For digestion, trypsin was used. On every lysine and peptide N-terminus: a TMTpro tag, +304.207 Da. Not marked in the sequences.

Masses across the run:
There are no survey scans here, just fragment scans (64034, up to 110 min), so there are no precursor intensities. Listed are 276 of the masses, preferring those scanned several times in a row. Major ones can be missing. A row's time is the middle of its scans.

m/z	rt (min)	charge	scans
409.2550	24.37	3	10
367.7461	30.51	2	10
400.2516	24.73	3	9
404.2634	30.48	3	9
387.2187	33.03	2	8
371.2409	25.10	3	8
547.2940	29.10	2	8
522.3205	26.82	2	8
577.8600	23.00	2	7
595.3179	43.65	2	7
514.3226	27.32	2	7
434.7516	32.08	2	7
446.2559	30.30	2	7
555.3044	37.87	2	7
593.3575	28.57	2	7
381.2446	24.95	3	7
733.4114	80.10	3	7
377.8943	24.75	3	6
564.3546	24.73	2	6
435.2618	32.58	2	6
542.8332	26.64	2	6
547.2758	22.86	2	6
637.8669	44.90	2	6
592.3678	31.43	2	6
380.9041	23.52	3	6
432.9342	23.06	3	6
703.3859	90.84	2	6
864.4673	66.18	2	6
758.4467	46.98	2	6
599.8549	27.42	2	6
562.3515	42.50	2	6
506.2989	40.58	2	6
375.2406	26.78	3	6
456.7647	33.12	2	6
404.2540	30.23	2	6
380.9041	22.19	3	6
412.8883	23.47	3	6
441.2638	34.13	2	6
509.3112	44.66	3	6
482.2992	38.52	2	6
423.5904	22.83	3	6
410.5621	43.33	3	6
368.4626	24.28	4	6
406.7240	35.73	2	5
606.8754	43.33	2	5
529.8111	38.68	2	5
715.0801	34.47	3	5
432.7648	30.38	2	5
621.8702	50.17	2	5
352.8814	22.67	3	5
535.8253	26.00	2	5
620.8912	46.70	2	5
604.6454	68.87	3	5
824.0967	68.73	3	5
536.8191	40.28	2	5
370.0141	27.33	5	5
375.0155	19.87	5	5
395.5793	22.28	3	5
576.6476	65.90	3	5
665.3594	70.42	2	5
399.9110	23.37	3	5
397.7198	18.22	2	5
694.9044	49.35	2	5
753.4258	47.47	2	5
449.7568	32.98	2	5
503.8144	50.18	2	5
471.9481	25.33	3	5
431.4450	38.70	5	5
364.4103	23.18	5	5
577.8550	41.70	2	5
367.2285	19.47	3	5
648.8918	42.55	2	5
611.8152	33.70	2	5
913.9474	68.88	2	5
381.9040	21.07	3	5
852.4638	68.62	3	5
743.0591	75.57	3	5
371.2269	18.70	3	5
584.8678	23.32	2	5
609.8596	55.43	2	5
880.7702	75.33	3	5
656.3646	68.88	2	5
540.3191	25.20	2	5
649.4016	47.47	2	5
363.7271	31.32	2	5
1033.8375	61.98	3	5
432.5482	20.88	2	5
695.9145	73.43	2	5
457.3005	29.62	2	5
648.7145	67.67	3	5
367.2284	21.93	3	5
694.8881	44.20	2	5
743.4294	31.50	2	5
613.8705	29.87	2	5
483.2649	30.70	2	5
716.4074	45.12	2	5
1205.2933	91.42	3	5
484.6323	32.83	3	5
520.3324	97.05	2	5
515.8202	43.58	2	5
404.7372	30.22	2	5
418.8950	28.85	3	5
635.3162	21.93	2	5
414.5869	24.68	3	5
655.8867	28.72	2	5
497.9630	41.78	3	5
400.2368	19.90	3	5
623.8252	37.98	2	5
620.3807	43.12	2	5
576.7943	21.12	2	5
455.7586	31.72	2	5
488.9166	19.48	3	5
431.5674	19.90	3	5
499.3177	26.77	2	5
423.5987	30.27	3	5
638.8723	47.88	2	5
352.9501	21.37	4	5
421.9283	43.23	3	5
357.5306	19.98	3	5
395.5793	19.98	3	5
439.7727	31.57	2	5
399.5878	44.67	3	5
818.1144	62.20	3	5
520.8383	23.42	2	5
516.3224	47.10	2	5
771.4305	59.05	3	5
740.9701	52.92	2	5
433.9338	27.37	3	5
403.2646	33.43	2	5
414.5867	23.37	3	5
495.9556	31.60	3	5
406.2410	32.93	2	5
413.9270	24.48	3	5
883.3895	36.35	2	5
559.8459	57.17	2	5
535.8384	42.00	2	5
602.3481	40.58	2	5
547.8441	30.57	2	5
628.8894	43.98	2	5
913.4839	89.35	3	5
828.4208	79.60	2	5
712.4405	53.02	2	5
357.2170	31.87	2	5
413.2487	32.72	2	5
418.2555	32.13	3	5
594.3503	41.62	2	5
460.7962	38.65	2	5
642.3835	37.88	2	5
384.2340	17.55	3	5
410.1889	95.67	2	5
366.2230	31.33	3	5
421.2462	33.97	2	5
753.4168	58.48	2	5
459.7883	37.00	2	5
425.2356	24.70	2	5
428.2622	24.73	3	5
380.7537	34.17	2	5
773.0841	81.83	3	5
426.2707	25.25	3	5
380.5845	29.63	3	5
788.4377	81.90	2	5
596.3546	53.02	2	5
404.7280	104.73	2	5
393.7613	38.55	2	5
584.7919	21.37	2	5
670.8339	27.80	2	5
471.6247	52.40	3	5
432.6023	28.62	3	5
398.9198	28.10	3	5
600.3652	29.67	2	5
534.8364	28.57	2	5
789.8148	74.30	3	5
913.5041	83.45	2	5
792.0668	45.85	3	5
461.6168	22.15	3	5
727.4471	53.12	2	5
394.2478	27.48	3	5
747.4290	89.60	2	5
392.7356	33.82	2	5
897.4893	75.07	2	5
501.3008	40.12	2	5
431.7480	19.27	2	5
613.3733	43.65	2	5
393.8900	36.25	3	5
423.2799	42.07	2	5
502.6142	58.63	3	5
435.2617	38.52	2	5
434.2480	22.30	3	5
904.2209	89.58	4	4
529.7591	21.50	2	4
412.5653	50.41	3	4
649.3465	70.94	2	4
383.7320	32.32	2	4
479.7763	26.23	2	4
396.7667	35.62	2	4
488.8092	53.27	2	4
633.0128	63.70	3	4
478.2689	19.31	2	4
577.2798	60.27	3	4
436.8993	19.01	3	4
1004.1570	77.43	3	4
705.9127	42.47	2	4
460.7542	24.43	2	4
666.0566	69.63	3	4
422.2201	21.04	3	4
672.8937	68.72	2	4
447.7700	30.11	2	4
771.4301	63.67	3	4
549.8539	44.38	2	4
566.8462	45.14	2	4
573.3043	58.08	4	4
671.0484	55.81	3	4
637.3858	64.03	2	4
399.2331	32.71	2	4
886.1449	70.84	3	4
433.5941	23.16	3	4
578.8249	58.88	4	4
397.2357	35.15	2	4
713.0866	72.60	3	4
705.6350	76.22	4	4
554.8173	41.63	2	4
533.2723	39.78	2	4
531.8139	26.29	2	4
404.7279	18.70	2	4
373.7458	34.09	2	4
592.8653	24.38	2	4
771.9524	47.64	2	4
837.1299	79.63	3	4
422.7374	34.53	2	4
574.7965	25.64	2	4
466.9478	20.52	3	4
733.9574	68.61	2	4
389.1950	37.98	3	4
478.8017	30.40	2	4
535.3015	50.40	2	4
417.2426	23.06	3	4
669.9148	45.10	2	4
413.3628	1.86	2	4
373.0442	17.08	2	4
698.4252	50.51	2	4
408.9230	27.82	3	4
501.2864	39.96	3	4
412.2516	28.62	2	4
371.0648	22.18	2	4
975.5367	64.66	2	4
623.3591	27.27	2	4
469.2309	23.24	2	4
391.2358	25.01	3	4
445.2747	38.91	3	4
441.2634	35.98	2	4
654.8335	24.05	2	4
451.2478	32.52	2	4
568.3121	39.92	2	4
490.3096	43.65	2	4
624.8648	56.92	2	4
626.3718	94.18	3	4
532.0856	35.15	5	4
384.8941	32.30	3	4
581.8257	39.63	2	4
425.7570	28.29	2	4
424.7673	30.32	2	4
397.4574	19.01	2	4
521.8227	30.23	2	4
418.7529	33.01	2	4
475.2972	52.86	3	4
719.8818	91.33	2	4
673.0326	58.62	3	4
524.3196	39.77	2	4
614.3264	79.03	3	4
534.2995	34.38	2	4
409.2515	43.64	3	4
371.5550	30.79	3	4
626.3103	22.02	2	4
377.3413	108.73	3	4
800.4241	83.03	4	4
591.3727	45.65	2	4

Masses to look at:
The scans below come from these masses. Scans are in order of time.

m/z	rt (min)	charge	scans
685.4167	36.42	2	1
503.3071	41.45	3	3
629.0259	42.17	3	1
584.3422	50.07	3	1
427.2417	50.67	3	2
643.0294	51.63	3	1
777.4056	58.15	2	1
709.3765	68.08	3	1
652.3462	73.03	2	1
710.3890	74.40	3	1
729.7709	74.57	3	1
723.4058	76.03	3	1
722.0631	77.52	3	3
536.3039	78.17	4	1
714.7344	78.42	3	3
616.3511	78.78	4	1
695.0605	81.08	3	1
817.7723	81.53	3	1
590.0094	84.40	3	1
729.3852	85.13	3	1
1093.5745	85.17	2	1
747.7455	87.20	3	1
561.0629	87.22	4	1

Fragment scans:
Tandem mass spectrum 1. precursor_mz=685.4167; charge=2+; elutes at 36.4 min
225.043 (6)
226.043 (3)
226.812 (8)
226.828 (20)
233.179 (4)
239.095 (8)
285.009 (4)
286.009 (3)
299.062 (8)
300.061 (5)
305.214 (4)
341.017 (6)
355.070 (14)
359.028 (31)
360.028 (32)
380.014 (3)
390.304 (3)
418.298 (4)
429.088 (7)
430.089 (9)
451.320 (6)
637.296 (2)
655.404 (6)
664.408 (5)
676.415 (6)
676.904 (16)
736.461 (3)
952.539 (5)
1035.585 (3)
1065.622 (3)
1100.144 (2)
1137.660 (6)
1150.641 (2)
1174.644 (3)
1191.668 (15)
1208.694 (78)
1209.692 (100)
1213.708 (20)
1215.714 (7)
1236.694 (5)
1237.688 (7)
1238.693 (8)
Peaks accounted for: nothing assigned
Proposed peptide: no peptide assigned

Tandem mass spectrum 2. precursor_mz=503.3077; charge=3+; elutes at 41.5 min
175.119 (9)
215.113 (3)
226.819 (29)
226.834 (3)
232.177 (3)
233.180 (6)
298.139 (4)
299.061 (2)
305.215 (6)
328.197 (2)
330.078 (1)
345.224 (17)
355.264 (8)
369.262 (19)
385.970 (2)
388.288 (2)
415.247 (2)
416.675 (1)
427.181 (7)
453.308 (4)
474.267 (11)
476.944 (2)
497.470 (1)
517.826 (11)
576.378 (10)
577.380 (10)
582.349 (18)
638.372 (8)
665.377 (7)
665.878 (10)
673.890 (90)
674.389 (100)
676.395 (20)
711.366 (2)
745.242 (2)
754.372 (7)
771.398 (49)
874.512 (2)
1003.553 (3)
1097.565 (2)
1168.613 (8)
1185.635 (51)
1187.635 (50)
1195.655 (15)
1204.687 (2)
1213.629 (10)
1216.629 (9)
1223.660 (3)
Peaks accounted for: y(1) +R (175.119), y(3) +LG (345.224), y(4) +E (474.267), y(7) +PAE (771.398), b(1)(2+) +K (369.262), b(3)(2+) +PA (453.308), b(4)(2+) +E (517.826), b(5)(2+) +E (582.349), y(2)-NH3 (215.113), y(3)-NH3 (328.197), y(7)-NH3 (754.372), int(PAE) (298.139), int(PAEE) (427.181), whole tag (305.215)
Proposed peptide: KPAEELGR
Probability correct: 99%

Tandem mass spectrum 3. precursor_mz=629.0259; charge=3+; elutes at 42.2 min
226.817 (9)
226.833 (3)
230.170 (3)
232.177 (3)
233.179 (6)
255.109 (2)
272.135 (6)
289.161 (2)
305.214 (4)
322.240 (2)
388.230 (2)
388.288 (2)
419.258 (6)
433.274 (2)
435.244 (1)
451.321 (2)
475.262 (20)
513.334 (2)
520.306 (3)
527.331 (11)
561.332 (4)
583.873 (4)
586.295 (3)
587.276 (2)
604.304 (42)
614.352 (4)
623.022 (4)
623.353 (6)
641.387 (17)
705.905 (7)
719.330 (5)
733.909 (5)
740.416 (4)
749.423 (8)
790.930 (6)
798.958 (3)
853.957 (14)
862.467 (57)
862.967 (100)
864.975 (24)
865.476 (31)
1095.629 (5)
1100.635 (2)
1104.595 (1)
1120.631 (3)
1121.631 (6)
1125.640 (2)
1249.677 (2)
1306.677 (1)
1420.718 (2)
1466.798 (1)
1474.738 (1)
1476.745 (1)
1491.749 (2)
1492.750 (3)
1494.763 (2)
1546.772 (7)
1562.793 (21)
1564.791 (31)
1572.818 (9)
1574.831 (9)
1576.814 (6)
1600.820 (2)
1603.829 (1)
Peaks accounted for: y(2) +NR (289.161), y(3) +V (388.230), y(4) +S (475.262), y(5) +E (604.304), y(6) +D (719.330), y(10)(2+) (733.909), b(1) +N (419.258), b(2) +T (520.306), b(4)(2+) +TK (527.331), b(5)(2+) +L (583.873), b(6)(2+) +D (641.387), b(7)(2+) +E (705.905), b(8)(2+) +S (749.423), b(9)(2+) +V (798.958), y(2)-NH3 (272.135), y(5)-H2O (586.295), y(5)-NH3 (587.276), b(8)-H2O(2+) (740.416), prec-H2O(3+) (623.022), prec-NH3(3+) (623.353), whole tag (305.214)
Proposed peptide: NTTKLDESVNR
Probability correct: 99%

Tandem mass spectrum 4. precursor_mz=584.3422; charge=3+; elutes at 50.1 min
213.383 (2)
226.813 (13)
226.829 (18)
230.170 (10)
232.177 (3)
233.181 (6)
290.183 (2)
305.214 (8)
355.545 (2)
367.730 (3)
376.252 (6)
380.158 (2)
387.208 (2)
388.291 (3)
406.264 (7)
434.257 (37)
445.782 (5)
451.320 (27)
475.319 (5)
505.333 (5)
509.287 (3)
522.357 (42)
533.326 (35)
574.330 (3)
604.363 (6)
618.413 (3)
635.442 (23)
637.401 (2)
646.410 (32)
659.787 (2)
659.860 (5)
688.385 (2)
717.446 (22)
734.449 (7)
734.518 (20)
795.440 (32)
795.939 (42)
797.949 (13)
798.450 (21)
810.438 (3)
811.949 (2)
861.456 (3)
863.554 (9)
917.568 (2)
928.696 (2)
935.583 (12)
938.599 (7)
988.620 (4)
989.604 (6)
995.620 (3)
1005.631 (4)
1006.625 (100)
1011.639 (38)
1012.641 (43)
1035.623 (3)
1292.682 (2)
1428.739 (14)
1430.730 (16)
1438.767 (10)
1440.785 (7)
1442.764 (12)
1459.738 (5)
Peaks accounted for: y(1) +K (451.320), y(2) +W (637.401), y(3) +P (734.449), y(3)(2+) (367.730), y(4)(2+) +R (445.782), y(6)(2+) +QE (574.330), y(8)(2+) +VE (688.385), b(1) +A (376.252), b(2) +V (475.319), b(3) +E (604.363), b(5) +QE (861.456), b(6)(2+) +R (509.287), whole tag (305.214)
Proposed peptide: AVEQERPWK
Probability correct: 90%

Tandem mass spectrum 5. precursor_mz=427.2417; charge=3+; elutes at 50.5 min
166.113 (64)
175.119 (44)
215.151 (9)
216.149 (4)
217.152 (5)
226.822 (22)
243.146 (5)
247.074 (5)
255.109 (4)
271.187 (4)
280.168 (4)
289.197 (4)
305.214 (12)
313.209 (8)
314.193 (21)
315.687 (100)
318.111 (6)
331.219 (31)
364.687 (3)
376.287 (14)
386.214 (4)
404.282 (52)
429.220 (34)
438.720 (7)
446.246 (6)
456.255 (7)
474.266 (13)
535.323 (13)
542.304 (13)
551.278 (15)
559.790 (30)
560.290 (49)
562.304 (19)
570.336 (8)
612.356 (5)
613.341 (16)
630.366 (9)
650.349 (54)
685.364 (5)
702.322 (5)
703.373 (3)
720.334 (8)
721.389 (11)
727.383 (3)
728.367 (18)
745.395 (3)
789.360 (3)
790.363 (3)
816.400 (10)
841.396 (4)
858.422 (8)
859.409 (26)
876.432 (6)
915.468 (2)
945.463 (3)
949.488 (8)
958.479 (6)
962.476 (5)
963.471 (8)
Peaks accounted for: y(1) +R (175.119), y(2) +R (331.219), y(2)(2+) (166.113), y(3) +D (446.246), y(4)(2+) +I (280.168), y(5) +A (630.366), y(5)(2+) (315.687), y(6) +D (745.395), y(7) +M (876.432), y(7)(2+) (438.720), b(1) +V (404.282), b(2) +M (535.323), b(3) +D (650.349), b(4) +A (721.389), b(6) +ID (949.488), y(2)-H2O (313.209), y(2)-NH3 (314.193), y(3)-NH3 (429.220), y(4)-NH3 (542.304), y(5)-H2O (612.356), y(5)-NH3 (613.341), y(6)-H2O (727.383), y(6)-NH3 (728.367), y(6)-NH3(2+) (364.687), y(7)-H2O (858.422), y(7)-NH3 (859.409), b(4)-H2O (703.373), a(1) (376.287), int(MD) (247.074), int(MDA) (318.111), int(AIDR) (456.255), whole tag (305.214)
Proposed peptide: VMDAIDRR
Probability correct: 99%

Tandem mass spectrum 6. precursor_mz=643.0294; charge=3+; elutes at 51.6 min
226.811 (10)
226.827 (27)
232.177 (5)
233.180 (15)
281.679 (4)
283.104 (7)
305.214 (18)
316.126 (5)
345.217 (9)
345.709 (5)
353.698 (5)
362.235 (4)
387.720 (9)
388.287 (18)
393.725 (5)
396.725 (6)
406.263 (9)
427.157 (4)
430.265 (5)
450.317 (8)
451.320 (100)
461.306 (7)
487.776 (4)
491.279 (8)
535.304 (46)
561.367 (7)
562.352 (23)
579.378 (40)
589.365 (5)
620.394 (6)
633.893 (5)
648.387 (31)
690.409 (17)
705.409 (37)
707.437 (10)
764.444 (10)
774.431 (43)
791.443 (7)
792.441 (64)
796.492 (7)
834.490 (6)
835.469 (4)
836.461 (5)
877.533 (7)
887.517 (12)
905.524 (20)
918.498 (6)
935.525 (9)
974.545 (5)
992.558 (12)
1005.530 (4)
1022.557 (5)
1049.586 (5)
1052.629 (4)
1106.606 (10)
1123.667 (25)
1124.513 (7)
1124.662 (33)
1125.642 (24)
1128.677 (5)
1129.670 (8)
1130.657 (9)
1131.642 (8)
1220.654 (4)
Peaks accounted for: y(1) +K (451.320), y(2) +Q (579.378), y(3) +Q (707.437), y(6) +GGN (935.525), y(7) +S (1022.557), b(1) +T (406.263), b(2) +Q[Deamidated] (535.304), b(3) +I (648.387), b(4) +G (705.409), b(5) +S (792.441), b(6) +L (905.524), b(7) +S (992.558), b(8) +G (1049.586), b(9) +G (1106.606), b(10) +N (1220.654), y(2)-H2O (561.367), y(2)-NH3 (562.352), y(2)-NH3(2+) (281.679), y(3)-NH3 (690.409), y(3)-NH3(2+) (345.709), y(6)-NH3 (918.498), y(7)-NH3 (1005.530), b(5)-H2O (774.431), b(6)-H2O (887.517), b(7)-H2O (974.545), a(3) (620.394), a(5) (764.444), a(6) (877.533), int(SGGN) (316.126), whole tag (305.214)
Proposed peptide: TQ[Deamidated]IGSLSGGNQQK
Probability correct: 99%

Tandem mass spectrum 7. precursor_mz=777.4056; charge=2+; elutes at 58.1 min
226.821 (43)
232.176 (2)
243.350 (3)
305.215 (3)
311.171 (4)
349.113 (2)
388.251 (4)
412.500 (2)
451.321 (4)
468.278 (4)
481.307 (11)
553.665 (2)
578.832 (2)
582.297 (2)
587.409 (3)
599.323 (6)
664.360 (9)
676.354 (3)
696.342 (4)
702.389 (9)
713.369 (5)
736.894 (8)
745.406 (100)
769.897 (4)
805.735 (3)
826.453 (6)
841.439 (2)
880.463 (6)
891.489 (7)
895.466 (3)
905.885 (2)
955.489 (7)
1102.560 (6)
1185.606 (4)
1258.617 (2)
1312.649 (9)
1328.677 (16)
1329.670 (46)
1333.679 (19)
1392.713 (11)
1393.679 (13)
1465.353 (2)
Peaks accounted for: y(6) (713.369), y(7) +I (826.453), y(9) +FE (1102.560), b(2) +M[Oxidation]F (599.323), b(4) +EI (841.439), b(5) +N (955.489), y(5)-NH3 (582.297), y(6)-NH3 (696.342), b(3)-CH4SO (664.360), b(5)-CH4SO (891.489), prec-CH4SO(2+) (745.406), whole tag (305.215)
Proposed peptide: M[Oxidation]FEINPVNNR
Probability correct: 90%

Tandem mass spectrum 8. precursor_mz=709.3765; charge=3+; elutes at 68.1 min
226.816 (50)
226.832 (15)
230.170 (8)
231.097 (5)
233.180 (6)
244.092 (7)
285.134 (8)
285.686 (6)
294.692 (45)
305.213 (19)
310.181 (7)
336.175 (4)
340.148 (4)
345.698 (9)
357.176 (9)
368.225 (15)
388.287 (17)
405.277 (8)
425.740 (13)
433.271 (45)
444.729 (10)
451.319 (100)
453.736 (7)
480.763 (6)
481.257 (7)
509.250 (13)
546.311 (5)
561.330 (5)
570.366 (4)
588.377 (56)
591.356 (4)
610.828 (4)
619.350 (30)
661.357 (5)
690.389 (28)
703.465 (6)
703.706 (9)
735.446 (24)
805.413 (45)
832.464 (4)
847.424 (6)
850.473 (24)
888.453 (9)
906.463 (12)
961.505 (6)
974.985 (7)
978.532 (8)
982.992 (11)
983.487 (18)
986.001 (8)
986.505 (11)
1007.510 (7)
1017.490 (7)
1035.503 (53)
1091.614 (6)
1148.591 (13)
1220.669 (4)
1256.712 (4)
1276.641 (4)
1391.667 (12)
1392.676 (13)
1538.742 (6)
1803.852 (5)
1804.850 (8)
Peaks accounted for: y(1) +K (451.319), y(2) +H (588.377), y(2)(2+) (294.692), y(3) +F (735.446), y(3)(2+) (368.225), y(4) +D (850.473), y(4)(2+) (425.740), y(5) +Q (978.532), y(6) +L (1091.614), y(6)(2+) (546.311), y(7)(2+) +E (610.828), y(8)(2+) +T (661.357), y(11)(2+) +WAD (847.424), b(1) +Q (433.271), b(2) +W (619.350), b(3) +A (690.389), b(4) +D (805.413), b(5) +T (906.463), b(6) +E (1035.503), b(7) +L (1148.591), b(8) +Q (1276.641), b(9) +D (1391.667), b(10) +F (1538.742), y(2)-H2O (570.366), y(4)-H2O (832.464), y(5)-NH3 (961.505), y(5)-H2O(2+) (480.763), y(5)-NH3(2+) (481.257), b(5)-H2O (888.453), b(6)-H2O (1017.490), a(1) (405.277), a(2) (591.356), a(6) (1007.510), prec-NH3(3+) (703.706), int(TE) (231.097), int(QD) (244.092), int(FH) (285.134), int(LQD) (357.176), whole tag (305.213), b(9) 13C (1392.676)
Proposed peptide: QWADTELQDFHK
Probability correct: 99%

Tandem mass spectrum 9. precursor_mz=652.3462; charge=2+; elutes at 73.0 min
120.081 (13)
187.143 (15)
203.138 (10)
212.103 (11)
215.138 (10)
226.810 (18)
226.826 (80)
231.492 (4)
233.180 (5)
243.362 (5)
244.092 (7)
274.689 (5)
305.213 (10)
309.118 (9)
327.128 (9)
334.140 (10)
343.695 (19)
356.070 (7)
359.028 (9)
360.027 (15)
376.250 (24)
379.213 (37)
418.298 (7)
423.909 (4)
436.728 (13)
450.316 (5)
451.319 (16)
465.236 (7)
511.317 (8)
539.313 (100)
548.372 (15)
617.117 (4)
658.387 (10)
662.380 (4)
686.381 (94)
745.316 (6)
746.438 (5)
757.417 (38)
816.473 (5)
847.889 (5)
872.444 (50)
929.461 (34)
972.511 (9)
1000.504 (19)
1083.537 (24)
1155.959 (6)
Peaks accounted for: y(2) +LA (203.138), b(1) +A (376.250), b(2) +Y (539.313), b(3) +F (686.381), b(4) +A (757.417), b(5) +D (872.444), b(6) +G (929.461), b(7) +A (1000.504), b(8)-H2O (1083.537), a(2) (511.317), a(3) (658.387), a(7) (972.511), int(TL-CO) (187.143), int(TL) (215.138), int(ADG) (244.092), int(FAD) (334.140), F immonium (120.081), whole tag (305.213)
Proposed peptide: AYFADGATLA
Probability correct: 99%

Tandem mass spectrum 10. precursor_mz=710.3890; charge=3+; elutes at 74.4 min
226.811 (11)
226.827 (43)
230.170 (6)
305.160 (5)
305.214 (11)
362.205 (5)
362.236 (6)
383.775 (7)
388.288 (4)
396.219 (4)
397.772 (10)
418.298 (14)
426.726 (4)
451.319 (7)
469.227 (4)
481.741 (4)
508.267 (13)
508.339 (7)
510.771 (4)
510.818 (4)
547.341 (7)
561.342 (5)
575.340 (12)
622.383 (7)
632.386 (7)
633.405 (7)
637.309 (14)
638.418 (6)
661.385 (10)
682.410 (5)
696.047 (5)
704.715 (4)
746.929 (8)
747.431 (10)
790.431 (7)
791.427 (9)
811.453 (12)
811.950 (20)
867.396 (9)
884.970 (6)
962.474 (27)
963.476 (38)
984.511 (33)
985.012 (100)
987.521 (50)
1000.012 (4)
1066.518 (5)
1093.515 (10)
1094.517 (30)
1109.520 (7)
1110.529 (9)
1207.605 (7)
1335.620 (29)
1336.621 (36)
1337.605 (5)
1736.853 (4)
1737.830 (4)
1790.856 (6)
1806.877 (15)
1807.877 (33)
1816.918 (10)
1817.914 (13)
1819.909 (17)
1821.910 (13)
Peaks accounted for: y(3) +WFR (508.267), y(4) +E (637.309), y(6) +TE (867.396), y(8) +EI (1109.520), y(10) +PE (1335.620), b(1) +G (362.236), b(2)(2+) +K (397.772), b(4)(2+) +PE (510.818), b(5)(2+) +E (575.340), b(7)(2+) +IT (682.410), b(8)(2+) +E (746.929), b(9)(2+) +E (811.453), y(2)-NH3 (305.160), y(7)-H2O (962.474), y(7)-H2O(2+) (481.741), prec-NH3(3+) (704.715), int(PEEI) (469.227), whole tag (305.214), b(8)(2+) 13C (747.431), b(9)(2+) 13C (811.950), y(8) 13C (1110.529), y(10) 13C (1336.621)
Proposed peptide: GKPEEITEEWFR
Probability correct: 99%

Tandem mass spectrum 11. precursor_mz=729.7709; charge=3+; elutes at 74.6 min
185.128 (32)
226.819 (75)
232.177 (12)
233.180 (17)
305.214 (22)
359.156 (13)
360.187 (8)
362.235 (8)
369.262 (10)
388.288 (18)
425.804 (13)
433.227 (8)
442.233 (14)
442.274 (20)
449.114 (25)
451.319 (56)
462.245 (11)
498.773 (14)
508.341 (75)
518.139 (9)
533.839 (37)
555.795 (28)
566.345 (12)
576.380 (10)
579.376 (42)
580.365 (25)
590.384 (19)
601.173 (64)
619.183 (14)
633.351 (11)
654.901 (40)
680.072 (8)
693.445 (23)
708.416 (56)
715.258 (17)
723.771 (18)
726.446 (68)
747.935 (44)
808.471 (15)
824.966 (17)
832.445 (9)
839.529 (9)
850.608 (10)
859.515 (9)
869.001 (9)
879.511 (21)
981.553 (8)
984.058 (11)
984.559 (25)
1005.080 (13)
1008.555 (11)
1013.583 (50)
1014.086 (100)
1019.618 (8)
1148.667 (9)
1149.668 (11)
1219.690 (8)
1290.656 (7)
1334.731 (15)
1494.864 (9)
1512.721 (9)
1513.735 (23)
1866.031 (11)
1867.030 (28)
Peaks accounted for: y(1) +K (451.319), y(2) +E (580.365), y(3) +L (693.445), y(4) +D (808.471), y(5) +A (879.511), y(6) +E (1008.555), b(1)(2+) +K (369.262), b(2) +I (850.608), b(2)(2+) (425.804), b(4)(2+) +SE (533.839), b(5)(2+) +I (590.384), b(6)(2+) +E (654.901), b(8) +AD (1494.864), b(8)(2+) (747.935), b(10)(2+) +LE (869.001), prec-H2O(3+) (723.771), whole tag (305.214)
Proposed peptide: KISEIEADLEK
Probability correct: 99%

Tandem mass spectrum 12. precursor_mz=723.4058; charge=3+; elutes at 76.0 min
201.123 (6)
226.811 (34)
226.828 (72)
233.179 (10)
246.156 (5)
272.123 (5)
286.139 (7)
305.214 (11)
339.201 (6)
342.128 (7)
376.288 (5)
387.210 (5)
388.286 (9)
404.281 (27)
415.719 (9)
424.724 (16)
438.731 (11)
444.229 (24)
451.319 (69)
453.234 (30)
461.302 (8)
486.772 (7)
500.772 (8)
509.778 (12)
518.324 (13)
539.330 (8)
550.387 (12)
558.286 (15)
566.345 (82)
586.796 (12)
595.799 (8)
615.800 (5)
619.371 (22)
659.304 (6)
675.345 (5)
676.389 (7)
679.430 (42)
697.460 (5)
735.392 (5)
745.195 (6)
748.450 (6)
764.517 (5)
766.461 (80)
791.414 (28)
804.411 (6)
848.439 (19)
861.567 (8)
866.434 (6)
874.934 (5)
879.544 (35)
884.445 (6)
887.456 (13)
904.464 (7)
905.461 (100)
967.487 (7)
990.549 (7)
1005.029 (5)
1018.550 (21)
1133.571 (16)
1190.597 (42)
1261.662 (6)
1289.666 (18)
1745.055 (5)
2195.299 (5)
Peaks accounted for: y(1) +K (451.319), y(2) +D (566.345), y(3) +L (679.430), y(4) +S (766.461), y(5) +I (879.544), b(1) +V (404.281), b(2) +G (461.302), b(3) +G (518.324), b(4) +T (619.371), b(5) +G (676.389), b(6) +D (791.414), b(7) +G (848.439), b(8) +G (905.461), b(9) +I (1018.550), b(10) +D (1133.571), b(11) +G (1190.597), b(12) +V (1289.666), y(4)-H2O (748.450), b(8)-H2O (887.456), a(1) (376.288), a(9) (990.549), a(12) (1261.662), int(IS) (201.123), int(DGV) (272.123), int(GID) (286.139), whole tag (305.214)
Proposed peptide: VGGTGDGGIDGVISLDK
Probability correct: 99%
Probable second peptide in the scan: FAPDMTPEDPTIVK, charge 3, m/z 723.73; its peaks: y(2) (550.387), b(4) (735.392), y(4) (764.517), y(5) (861.567), b(5) (866.434), b(6) (967.487)

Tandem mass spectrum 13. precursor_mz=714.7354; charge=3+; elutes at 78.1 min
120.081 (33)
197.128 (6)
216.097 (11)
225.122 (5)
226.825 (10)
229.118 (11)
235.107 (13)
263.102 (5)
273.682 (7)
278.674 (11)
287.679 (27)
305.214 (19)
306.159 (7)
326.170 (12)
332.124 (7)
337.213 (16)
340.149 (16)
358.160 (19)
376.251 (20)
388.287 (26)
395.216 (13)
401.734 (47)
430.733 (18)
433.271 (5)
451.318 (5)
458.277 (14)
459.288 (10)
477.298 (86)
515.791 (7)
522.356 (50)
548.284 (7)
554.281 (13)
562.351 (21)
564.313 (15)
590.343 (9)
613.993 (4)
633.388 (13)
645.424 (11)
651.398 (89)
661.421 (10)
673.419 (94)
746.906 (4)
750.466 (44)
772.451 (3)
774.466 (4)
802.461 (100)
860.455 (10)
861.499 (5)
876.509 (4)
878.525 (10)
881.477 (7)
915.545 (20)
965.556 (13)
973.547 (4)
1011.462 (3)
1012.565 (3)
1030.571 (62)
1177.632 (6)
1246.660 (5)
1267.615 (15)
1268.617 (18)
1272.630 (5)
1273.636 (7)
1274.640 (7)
Peaks accounted for: y(2) +KA (522.356), y(3) +E (651.398), y(4) +V (750.466), y(5) +Q (878.525), y(6) +S (965.556), b(1) +A (376.251), b(2) +T (477.298), b(4) +PV (673.419), b(5) +E (802.461), b(6) +L (915.545), b(7) +D (1030.571), b(8) +F (1177.632), y(3)-H2O (633.388), y(5)-NH3 (861.499), b(2)-H2O (459.288), b(7)-H2O (1012.565), b(9)-H2O (1246.660), a(4) (645.424), a(5) (774.466), int(PV) (197.128), int(SQ) (216.097), int(VE) (229.118), int(FS) (235.107), int(DF) (263.102), int(PVE) (326.170), int(ELD-H2O) (340.149), int(ELD) (358.160), int(PVELD) (554.281), int(EK) (562.351), int(VEK) (661.421), F immonium (120.081), whole tag (305.214)
Proposed peptide: ATPVELDFSQVEKA
Probability correct: 99%

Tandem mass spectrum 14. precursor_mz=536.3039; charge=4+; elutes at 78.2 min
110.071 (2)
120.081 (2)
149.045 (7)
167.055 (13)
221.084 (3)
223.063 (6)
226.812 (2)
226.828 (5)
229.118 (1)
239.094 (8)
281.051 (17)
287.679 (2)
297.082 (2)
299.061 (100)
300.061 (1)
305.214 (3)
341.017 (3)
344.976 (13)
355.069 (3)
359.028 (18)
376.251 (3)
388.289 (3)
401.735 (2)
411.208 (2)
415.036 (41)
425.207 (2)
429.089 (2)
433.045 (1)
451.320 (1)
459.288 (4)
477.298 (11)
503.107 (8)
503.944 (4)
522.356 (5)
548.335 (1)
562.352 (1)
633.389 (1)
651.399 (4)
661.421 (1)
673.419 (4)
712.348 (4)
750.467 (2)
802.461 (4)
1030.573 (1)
The same neutral mass as scan 13, in a different charge state and at about the same time. Recurring here: that scan's b(1), b(2), b(4), b(5), b(7), y(2), y(3) and y(4).
Peaks accounted for: y(2) +KA (522.356), y(3) +E (651.399), y(4) +V (750.467), b(1) +A (376.251), b(2) +T (477.298), b(4) +PV (673.419), b(5) +E (802.461), b(7) +LD (1030.573), y(3)-H2O (633.389), b(2)-H2O (459.288), F immonium (120.081), whole tag (305.214)
Proposed peptide: ATPVELDFSQVEKA
Probability correct: 90%

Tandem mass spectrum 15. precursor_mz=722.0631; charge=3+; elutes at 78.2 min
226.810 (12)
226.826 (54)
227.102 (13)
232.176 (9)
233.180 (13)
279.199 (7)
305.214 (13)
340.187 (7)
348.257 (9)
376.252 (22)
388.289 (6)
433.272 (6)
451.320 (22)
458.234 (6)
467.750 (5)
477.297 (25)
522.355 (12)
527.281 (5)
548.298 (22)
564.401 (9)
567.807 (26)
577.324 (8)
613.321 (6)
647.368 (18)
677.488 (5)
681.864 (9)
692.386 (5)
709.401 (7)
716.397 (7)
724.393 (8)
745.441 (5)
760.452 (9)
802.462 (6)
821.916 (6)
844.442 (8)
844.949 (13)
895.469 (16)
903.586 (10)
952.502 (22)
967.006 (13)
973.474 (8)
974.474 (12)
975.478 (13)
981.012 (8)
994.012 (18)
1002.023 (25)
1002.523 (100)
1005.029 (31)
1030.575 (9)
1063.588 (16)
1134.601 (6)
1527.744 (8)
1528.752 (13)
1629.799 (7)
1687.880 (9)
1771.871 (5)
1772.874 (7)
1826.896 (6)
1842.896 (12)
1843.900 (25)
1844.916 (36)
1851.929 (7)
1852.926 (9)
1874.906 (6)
Peaks accounted for: y(2) +KA (522.355), y(7) (1134.601), y(7)(2+) (567.807), y(9)(2+) +LD (681.864), y(12) +PVE (1687.880), y(12)(2+) (844.442), b(1) +A (376.252), b(2) +T (477.297), b(5) +PVE (802.462), b(7) +LD (1030.575), a(1) (348.257), whole tag (305.214), y(12)(2+) 13C (844.949)
Proposed peptide: ATPVELDFSQVEKA + a sodium ion in place of a proton (+21.982 Da) (site open)
Probability correct: 40%

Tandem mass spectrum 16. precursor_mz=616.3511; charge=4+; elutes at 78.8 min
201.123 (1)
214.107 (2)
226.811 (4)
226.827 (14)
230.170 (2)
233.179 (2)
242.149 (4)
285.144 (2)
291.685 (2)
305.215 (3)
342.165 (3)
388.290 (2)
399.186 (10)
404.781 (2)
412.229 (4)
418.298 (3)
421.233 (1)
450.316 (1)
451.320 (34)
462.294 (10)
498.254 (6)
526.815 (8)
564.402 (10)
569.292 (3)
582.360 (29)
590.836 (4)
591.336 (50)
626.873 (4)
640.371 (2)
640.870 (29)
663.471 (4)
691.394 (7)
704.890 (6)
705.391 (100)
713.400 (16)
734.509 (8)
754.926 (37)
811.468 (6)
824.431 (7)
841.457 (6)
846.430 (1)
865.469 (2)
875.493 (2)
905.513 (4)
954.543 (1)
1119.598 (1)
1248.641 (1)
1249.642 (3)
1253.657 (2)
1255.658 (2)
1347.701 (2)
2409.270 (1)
Peaks accounted for: y(1) +K (451.320), y(2) +M (582.360), y(2)(2+) (291.685), y(3) +M (713.400), y(4) +Q (841.457), y(4)(2+) (421.233), y(5) +L (954.543), b(2)(2+) +KA (404.781), b(3)(2+) +D (462.294), b(4)(2+) +E (526.815), b(5)(2+) +E (591.336), b(6)(2+) +V (640.870), b(7)(2+) +E (705.391), b(8)(2+) +V (754.926), b(9)(2+) +L (811.468), b(10)(2+) +Q (875.493), y(4)-NH3 (824.431), int(LQ) (242.149), whole tag (305.215)
Proposed peptide: KADEEVEVLQMMK
Probability correct: 99%

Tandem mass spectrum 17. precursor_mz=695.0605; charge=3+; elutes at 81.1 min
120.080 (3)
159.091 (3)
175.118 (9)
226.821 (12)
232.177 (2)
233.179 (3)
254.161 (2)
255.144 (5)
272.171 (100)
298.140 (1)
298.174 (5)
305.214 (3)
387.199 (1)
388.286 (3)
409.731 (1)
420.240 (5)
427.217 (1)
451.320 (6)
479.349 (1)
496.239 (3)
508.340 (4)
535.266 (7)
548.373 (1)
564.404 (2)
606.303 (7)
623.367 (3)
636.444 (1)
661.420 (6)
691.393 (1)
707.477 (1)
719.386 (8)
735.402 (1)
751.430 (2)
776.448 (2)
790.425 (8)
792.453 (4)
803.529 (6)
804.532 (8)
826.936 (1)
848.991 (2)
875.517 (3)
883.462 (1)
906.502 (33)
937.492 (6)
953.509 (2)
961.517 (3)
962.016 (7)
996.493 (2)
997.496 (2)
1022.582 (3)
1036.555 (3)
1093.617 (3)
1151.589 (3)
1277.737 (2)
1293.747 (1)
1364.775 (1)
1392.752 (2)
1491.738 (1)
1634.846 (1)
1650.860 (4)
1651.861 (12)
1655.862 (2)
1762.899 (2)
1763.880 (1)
Peaks accounted for: y(1) +R (175.118), y(2) +P (272.171), y(3) +D (387.199), y(8) (1293.747), y(9) +A (1364.775), b(1) +D (420.240), b(2) +D (535.266), b(3) +A (606.303), b(4) +L (719.386), b(5) +A (790.425), b(6) +F (937.492), b(7) +V (1036.555), b(8) +D (1151.589), b(9)(2+) +K (792.453), b(10)(2+) +I (848.991), b(11)(2+) +D (906.502), y(2)-H2O (254.161), y(2)-NH3 (255.144), a(4) (691.393), int(DKI) (661.420), int(DKID) (776.448), F immonium (120.080), whole tag (305.214)
Proposed peptide: DDALAFVDKIDPR
Probability correct: 99%

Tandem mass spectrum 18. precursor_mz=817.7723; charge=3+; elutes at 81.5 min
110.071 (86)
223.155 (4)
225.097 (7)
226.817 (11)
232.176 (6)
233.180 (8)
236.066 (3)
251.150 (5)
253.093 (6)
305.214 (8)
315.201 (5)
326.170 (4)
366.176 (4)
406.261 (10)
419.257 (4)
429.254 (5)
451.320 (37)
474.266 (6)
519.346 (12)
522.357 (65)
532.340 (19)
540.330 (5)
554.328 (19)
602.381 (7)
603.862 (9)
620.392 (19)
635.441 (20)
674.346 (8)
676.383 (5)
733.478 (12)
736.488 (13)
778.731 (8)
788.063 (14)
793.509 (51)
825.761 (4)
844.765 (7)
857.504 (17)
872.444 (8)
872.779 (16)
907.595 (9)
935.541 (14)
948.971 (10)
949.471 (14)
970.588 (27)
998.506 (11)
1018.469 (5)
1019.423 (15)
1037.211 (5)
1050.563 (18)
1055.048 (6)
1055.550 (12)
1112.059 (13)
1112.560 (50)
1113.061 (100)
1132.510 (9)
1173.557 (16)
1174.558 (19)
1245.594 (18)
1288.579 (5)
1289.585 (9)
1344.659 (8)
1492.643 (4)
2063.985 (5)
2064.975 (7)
Peaks accounted for: y(4) (474.266), y(6) +AE (674.346), y(9) +N[Deamidated]DD (1019.423), y(10) +L (1132.510), y(11) +L (1245.594), y(12) +V (1344.659), b(1) +N (419.257), b(2) +I (532.340), b(5) +PVE (857.504), b(6) +L (970.588), b(7)(2+) +H (554.328), b(8)(2+) +V (603.862), int(PVE) (326.170), H immonium (110.071), whole tag (305.214)
Proposed peptide: NIPVELHVLLN[Deamidated]DDAETPTR
Probability correct: 90%

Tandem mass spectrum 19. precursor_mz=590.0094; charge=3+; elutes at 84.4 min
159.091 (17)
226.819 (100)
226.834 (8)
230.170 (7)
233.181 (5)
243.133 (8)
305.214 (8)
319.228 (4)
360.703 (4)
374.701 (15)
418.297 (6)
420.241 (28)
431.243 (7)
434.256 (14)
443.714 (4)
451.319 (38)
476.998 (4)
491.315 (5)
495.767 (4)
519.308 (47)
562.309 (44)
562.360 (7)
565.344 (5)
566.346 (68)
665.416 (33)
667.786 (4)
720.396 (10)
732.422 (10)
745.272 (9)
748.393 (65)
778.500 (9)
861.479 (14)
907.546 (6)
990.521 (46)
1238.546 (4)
Peaks accounted for: y(1) +K (451.319), y(2) +D (566.346), y(3) +V (665.416), y(4) +L (778.500), y(5) +E (907.546), b(1) +E (434.256), b(2) +Q (562.309), b(3) +W (748.393), b(4) +L (861.479), b(5) +E (990.521), a(3) (720.396), int(LE) (243.133), W immonium (159.091), whole tag (305.214)
Proposed peptide: EQWLELVDK
Probability correct: 99%

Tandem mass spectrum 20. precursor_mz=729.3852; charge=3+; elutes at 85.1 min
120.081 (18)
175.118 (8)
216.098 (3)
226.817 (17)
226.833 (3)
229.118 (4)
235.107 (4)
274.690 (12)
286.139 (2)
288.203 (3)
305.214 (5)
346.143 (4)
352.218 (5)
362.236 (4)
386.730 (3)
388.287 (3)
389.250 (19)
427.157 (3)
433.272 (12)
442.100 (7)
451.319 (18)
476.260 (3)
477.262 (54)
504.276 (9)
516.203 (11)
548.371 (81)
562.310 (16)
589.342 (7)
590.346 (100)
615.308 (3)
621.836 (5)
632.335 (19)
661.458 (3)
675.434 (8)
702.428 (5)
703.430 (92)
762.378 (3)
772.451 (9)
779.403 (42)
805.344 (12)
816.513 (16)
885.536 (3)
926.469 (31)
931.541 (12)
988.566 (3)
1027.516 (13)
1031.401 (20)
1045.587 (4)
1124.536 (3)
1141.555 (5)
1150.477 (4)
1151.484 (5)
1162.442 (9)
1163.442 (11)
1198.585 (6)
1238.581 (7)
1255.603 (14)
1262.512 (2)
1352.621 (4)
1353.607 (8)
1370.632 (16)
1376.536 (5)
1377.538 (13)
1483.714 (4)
Peaks accounted for: y(1) +R (175.118), y(2) +I (288.203), y(3) +T (389.250), y(4) +D (504.276), y(5) +Q (632.335), y(6) +F (779.403), y(7) +F (926.469), y(8) +T (1027.516), y(9) +N (1141.555), y(10) +G (1198.585), y(11) +G (1255.603), y(12) +D (1370.632), y(13) +I (1483.714), b(1) +G (362.236), b(2) +D (477.262), b(3) +I (590.346), b(4) +I (703.430), b(5) +I (816.513), b(6) +D (931.541), b(7) +G (988.566), b(8) +G (1045.587), y(5)-NH3 (615.308), y(6)-NH3 (762.378), y(9)-NH3 (1124.536), y(11)-NH3 (1238.581), y(12)-H2O (1352.621), y(12)-NH3 (1353.607), a(4) (675.434), int(NT) (216.098), int(DI) (229.118), int(IDG) (286.139), F immonium (120.081), whole tag (305.214)
Proposed peptide: GDIIIDGGNTFFQDTIR
Probability correct: 99%

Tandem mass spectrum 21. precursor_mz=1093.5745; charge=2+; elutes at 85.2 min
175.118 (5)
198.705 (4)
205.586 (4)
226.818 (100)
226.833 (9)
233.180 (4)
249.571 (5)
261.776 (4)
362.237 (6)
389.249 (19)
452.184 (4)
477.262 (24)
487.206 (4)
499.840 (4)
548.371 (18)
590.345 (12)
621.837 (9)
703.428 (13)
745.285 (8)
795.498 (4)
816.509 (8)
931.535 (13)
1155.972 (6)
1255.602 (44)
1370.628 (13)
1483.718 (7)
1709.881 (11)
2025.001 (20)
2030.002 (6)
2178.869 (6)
The same neutral mass as scan 20, at another charge and at about the same time. Shared peaks include scan 20's b(4), b(5), b(6), y(1), y(3), y(11), y(12) and y(13).
Peaks accounted for: y(1) +R (175.118), y(3) +TI (389.249), y(11) (1255.602), y(12) +D (1370.628), y(13) +I (1483.718), y(15) +II (1709.881), b(1) +G (362.237), b(2) +D (477.262), b(3) +I (590.345), b(4) +I (703.428), b(5) +I (816.509), b(6) +D (931.535)
Proposed peptide: GDIIIDGGNTFFQDTIR
Probability correct: 99%

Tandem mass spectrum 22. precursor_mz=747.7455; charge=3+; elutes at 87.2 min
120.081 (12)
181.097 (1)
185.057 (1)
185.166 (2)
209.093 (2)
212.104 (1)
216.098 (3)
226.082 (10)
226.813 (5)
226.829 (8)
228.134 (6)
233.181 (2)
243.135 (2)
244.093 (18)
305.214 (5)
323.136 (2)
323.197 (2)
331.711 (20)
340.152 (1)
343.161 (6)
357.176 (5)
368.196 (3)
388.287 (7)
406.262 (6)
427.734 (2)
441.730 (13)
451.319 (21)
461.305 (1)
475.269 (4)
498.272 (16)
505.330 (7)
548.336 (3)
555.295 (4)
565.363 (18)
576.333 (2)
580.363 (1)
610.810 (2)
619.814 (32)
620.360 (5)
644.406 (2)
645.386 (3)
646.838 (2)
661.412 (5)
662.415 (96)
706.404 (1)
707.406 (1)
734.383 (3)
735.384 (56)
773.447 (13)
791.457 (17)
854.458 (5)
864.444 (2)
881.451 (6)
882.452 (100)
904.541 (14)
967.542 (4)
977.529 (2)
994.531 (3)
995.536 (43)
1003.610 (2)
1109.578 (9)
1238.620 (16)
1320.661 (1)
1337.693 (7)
Peaks accounted for: y(1) +K (451.319), y(2) +N (565.363), y(3) +P (662.415), y(3)(2+) (331.711), y(4) +E (791.457), y(5) +I (904.541), y(6) +V (1003.610), b(1) +T (406.262), b(2) +V (505.330), b(3) +D (620.360), b(4) +D (735.384), b(5) +F (882.452), b(6) +I (995.536), b(7) +N (1109.578), b(8) +E (1238.620), b(9) +V (1337.693), y(2)-NH3 (548.336), y(3)-H2O (644.406), y(3)-NH3 (645.386), y(3)-NH3(2+) (323.197), y(4)-H2O (773.447), b(5)-H2O (864.444), b(6)-H2O (977.529), b(9)-NH3 (1320.661), a(5) (854.458), a(6) (967.542), int(PN) (212.104), int(NE-CO) (216.098), int(NE-H2O) (226.082), int(IN) (228.134), int(IE) (243.135), int(NE) (244.093), int(NEV) (343.161), int(INE) (357.176), F immonium (120.081), whole tag (305.214)
Proposed peptide: TVDDFINEVIEPNK
Probability correct: 99%

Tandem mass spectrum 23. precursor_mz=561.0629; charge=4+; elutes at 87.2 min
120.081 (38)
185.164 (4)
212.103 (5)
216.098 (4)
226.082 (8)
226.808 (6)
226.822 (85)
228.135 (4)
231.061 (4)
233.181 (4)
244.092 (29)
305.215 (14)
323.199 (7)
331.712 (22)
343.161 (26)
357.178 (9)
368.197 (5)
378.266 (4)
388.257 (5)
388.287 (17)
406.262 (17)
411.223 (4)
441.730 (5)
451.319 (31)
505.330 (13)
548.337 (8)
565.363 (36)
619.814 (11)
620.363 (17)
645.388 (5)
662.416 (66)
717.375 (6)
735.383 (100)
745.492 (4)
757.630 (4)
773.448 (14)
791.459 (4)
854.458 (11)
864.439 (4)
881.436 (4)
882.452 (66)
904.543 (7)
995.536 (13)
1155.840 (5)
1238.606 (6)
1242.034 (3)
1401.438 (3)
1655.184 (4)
Same neutral mass as scan 22, at another charge and at about the same time. Recurring here: scan 22's b(5), b(6), y(1), y(2), y(3), y(3)(2+), y(4) and y(5).
Peaks accounted for: y(1) +K (451.319), y(2) +N (565.363), y(3) +P (662.416), y(3)(2+) (331.712), y(4) +E (791.459), y(5) +I (904.543), b(1) +T (406.262), b(2) +V (505.330), b(3) +D (620.363), b(4) +D (735.383), b(5) +F (882.452), b(6) +I (995.536), y(2)-NH3 (548.337), y(3)-NH3 (645.388), y(3)-NH3(2+) (323.199), y(4)-H2O (773.448), b(4)-H2O (717.375), b(5)-H2O (864.439), a(1) (378.266), a(5) (854.458), int(PN) (212.103), int(NE-CO) (216.098), int(NE-H2O) (226.082), int(IN) (228.135), int(DD) (231.061), int(NE) (244.092), int(NEV) (343.161), int(INE) (357.178), F immonium (120.081), whole tag (305.215)
Proposed peptide: TVDDFINEVIEPNK
Probability correct: 99%

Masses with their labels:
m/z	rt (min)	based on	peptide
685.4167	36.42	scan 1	unlabelled
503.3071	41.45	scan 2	KPAEELGR
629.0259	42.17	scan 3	NTTKLDESVNR
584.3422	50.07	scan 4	AVEQERPWK
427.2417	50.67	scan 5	VMDAIDRR
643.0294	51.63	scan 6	TQ[Deamidated]IGSLSGGNQQK
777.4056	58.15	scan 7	M[Oxidation]FEINPVNNR
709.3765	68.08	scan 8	QWADTELQDFHK
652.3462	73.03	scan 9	AYFADGATLA
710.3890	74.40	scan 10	GKPEEITEEWFR
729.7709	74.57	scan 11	KISEIEADLEK
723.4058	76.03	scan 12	VGGTGDGGIDGVISLDK
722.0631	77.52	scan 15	ATPVELDFSQVEKA and a sodium ion in place of a proton (+21.982 Da), position not fixed by the fragments (only a guess)
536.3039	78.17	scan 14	ATPVELDFSQVEKA
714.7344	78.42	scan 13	ATPVELDFSQVEKA
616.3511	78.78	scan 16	KADEEVEVLQMMK
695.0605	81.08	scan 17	DDALAFVDKIDPR
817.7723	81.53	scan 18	NIPVELHVLLN[Deamidated]DDAETPTR
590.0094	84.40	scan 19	EQWLELVDK
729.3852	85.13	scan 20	GDIIIDGGNTFFQDTIR
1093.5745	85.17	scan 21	GDIIIDGGNTFFQDTIR
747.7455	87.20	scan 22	TVDDFINEVIEPNK
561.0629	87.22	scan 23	TVDDFINEVIEPNK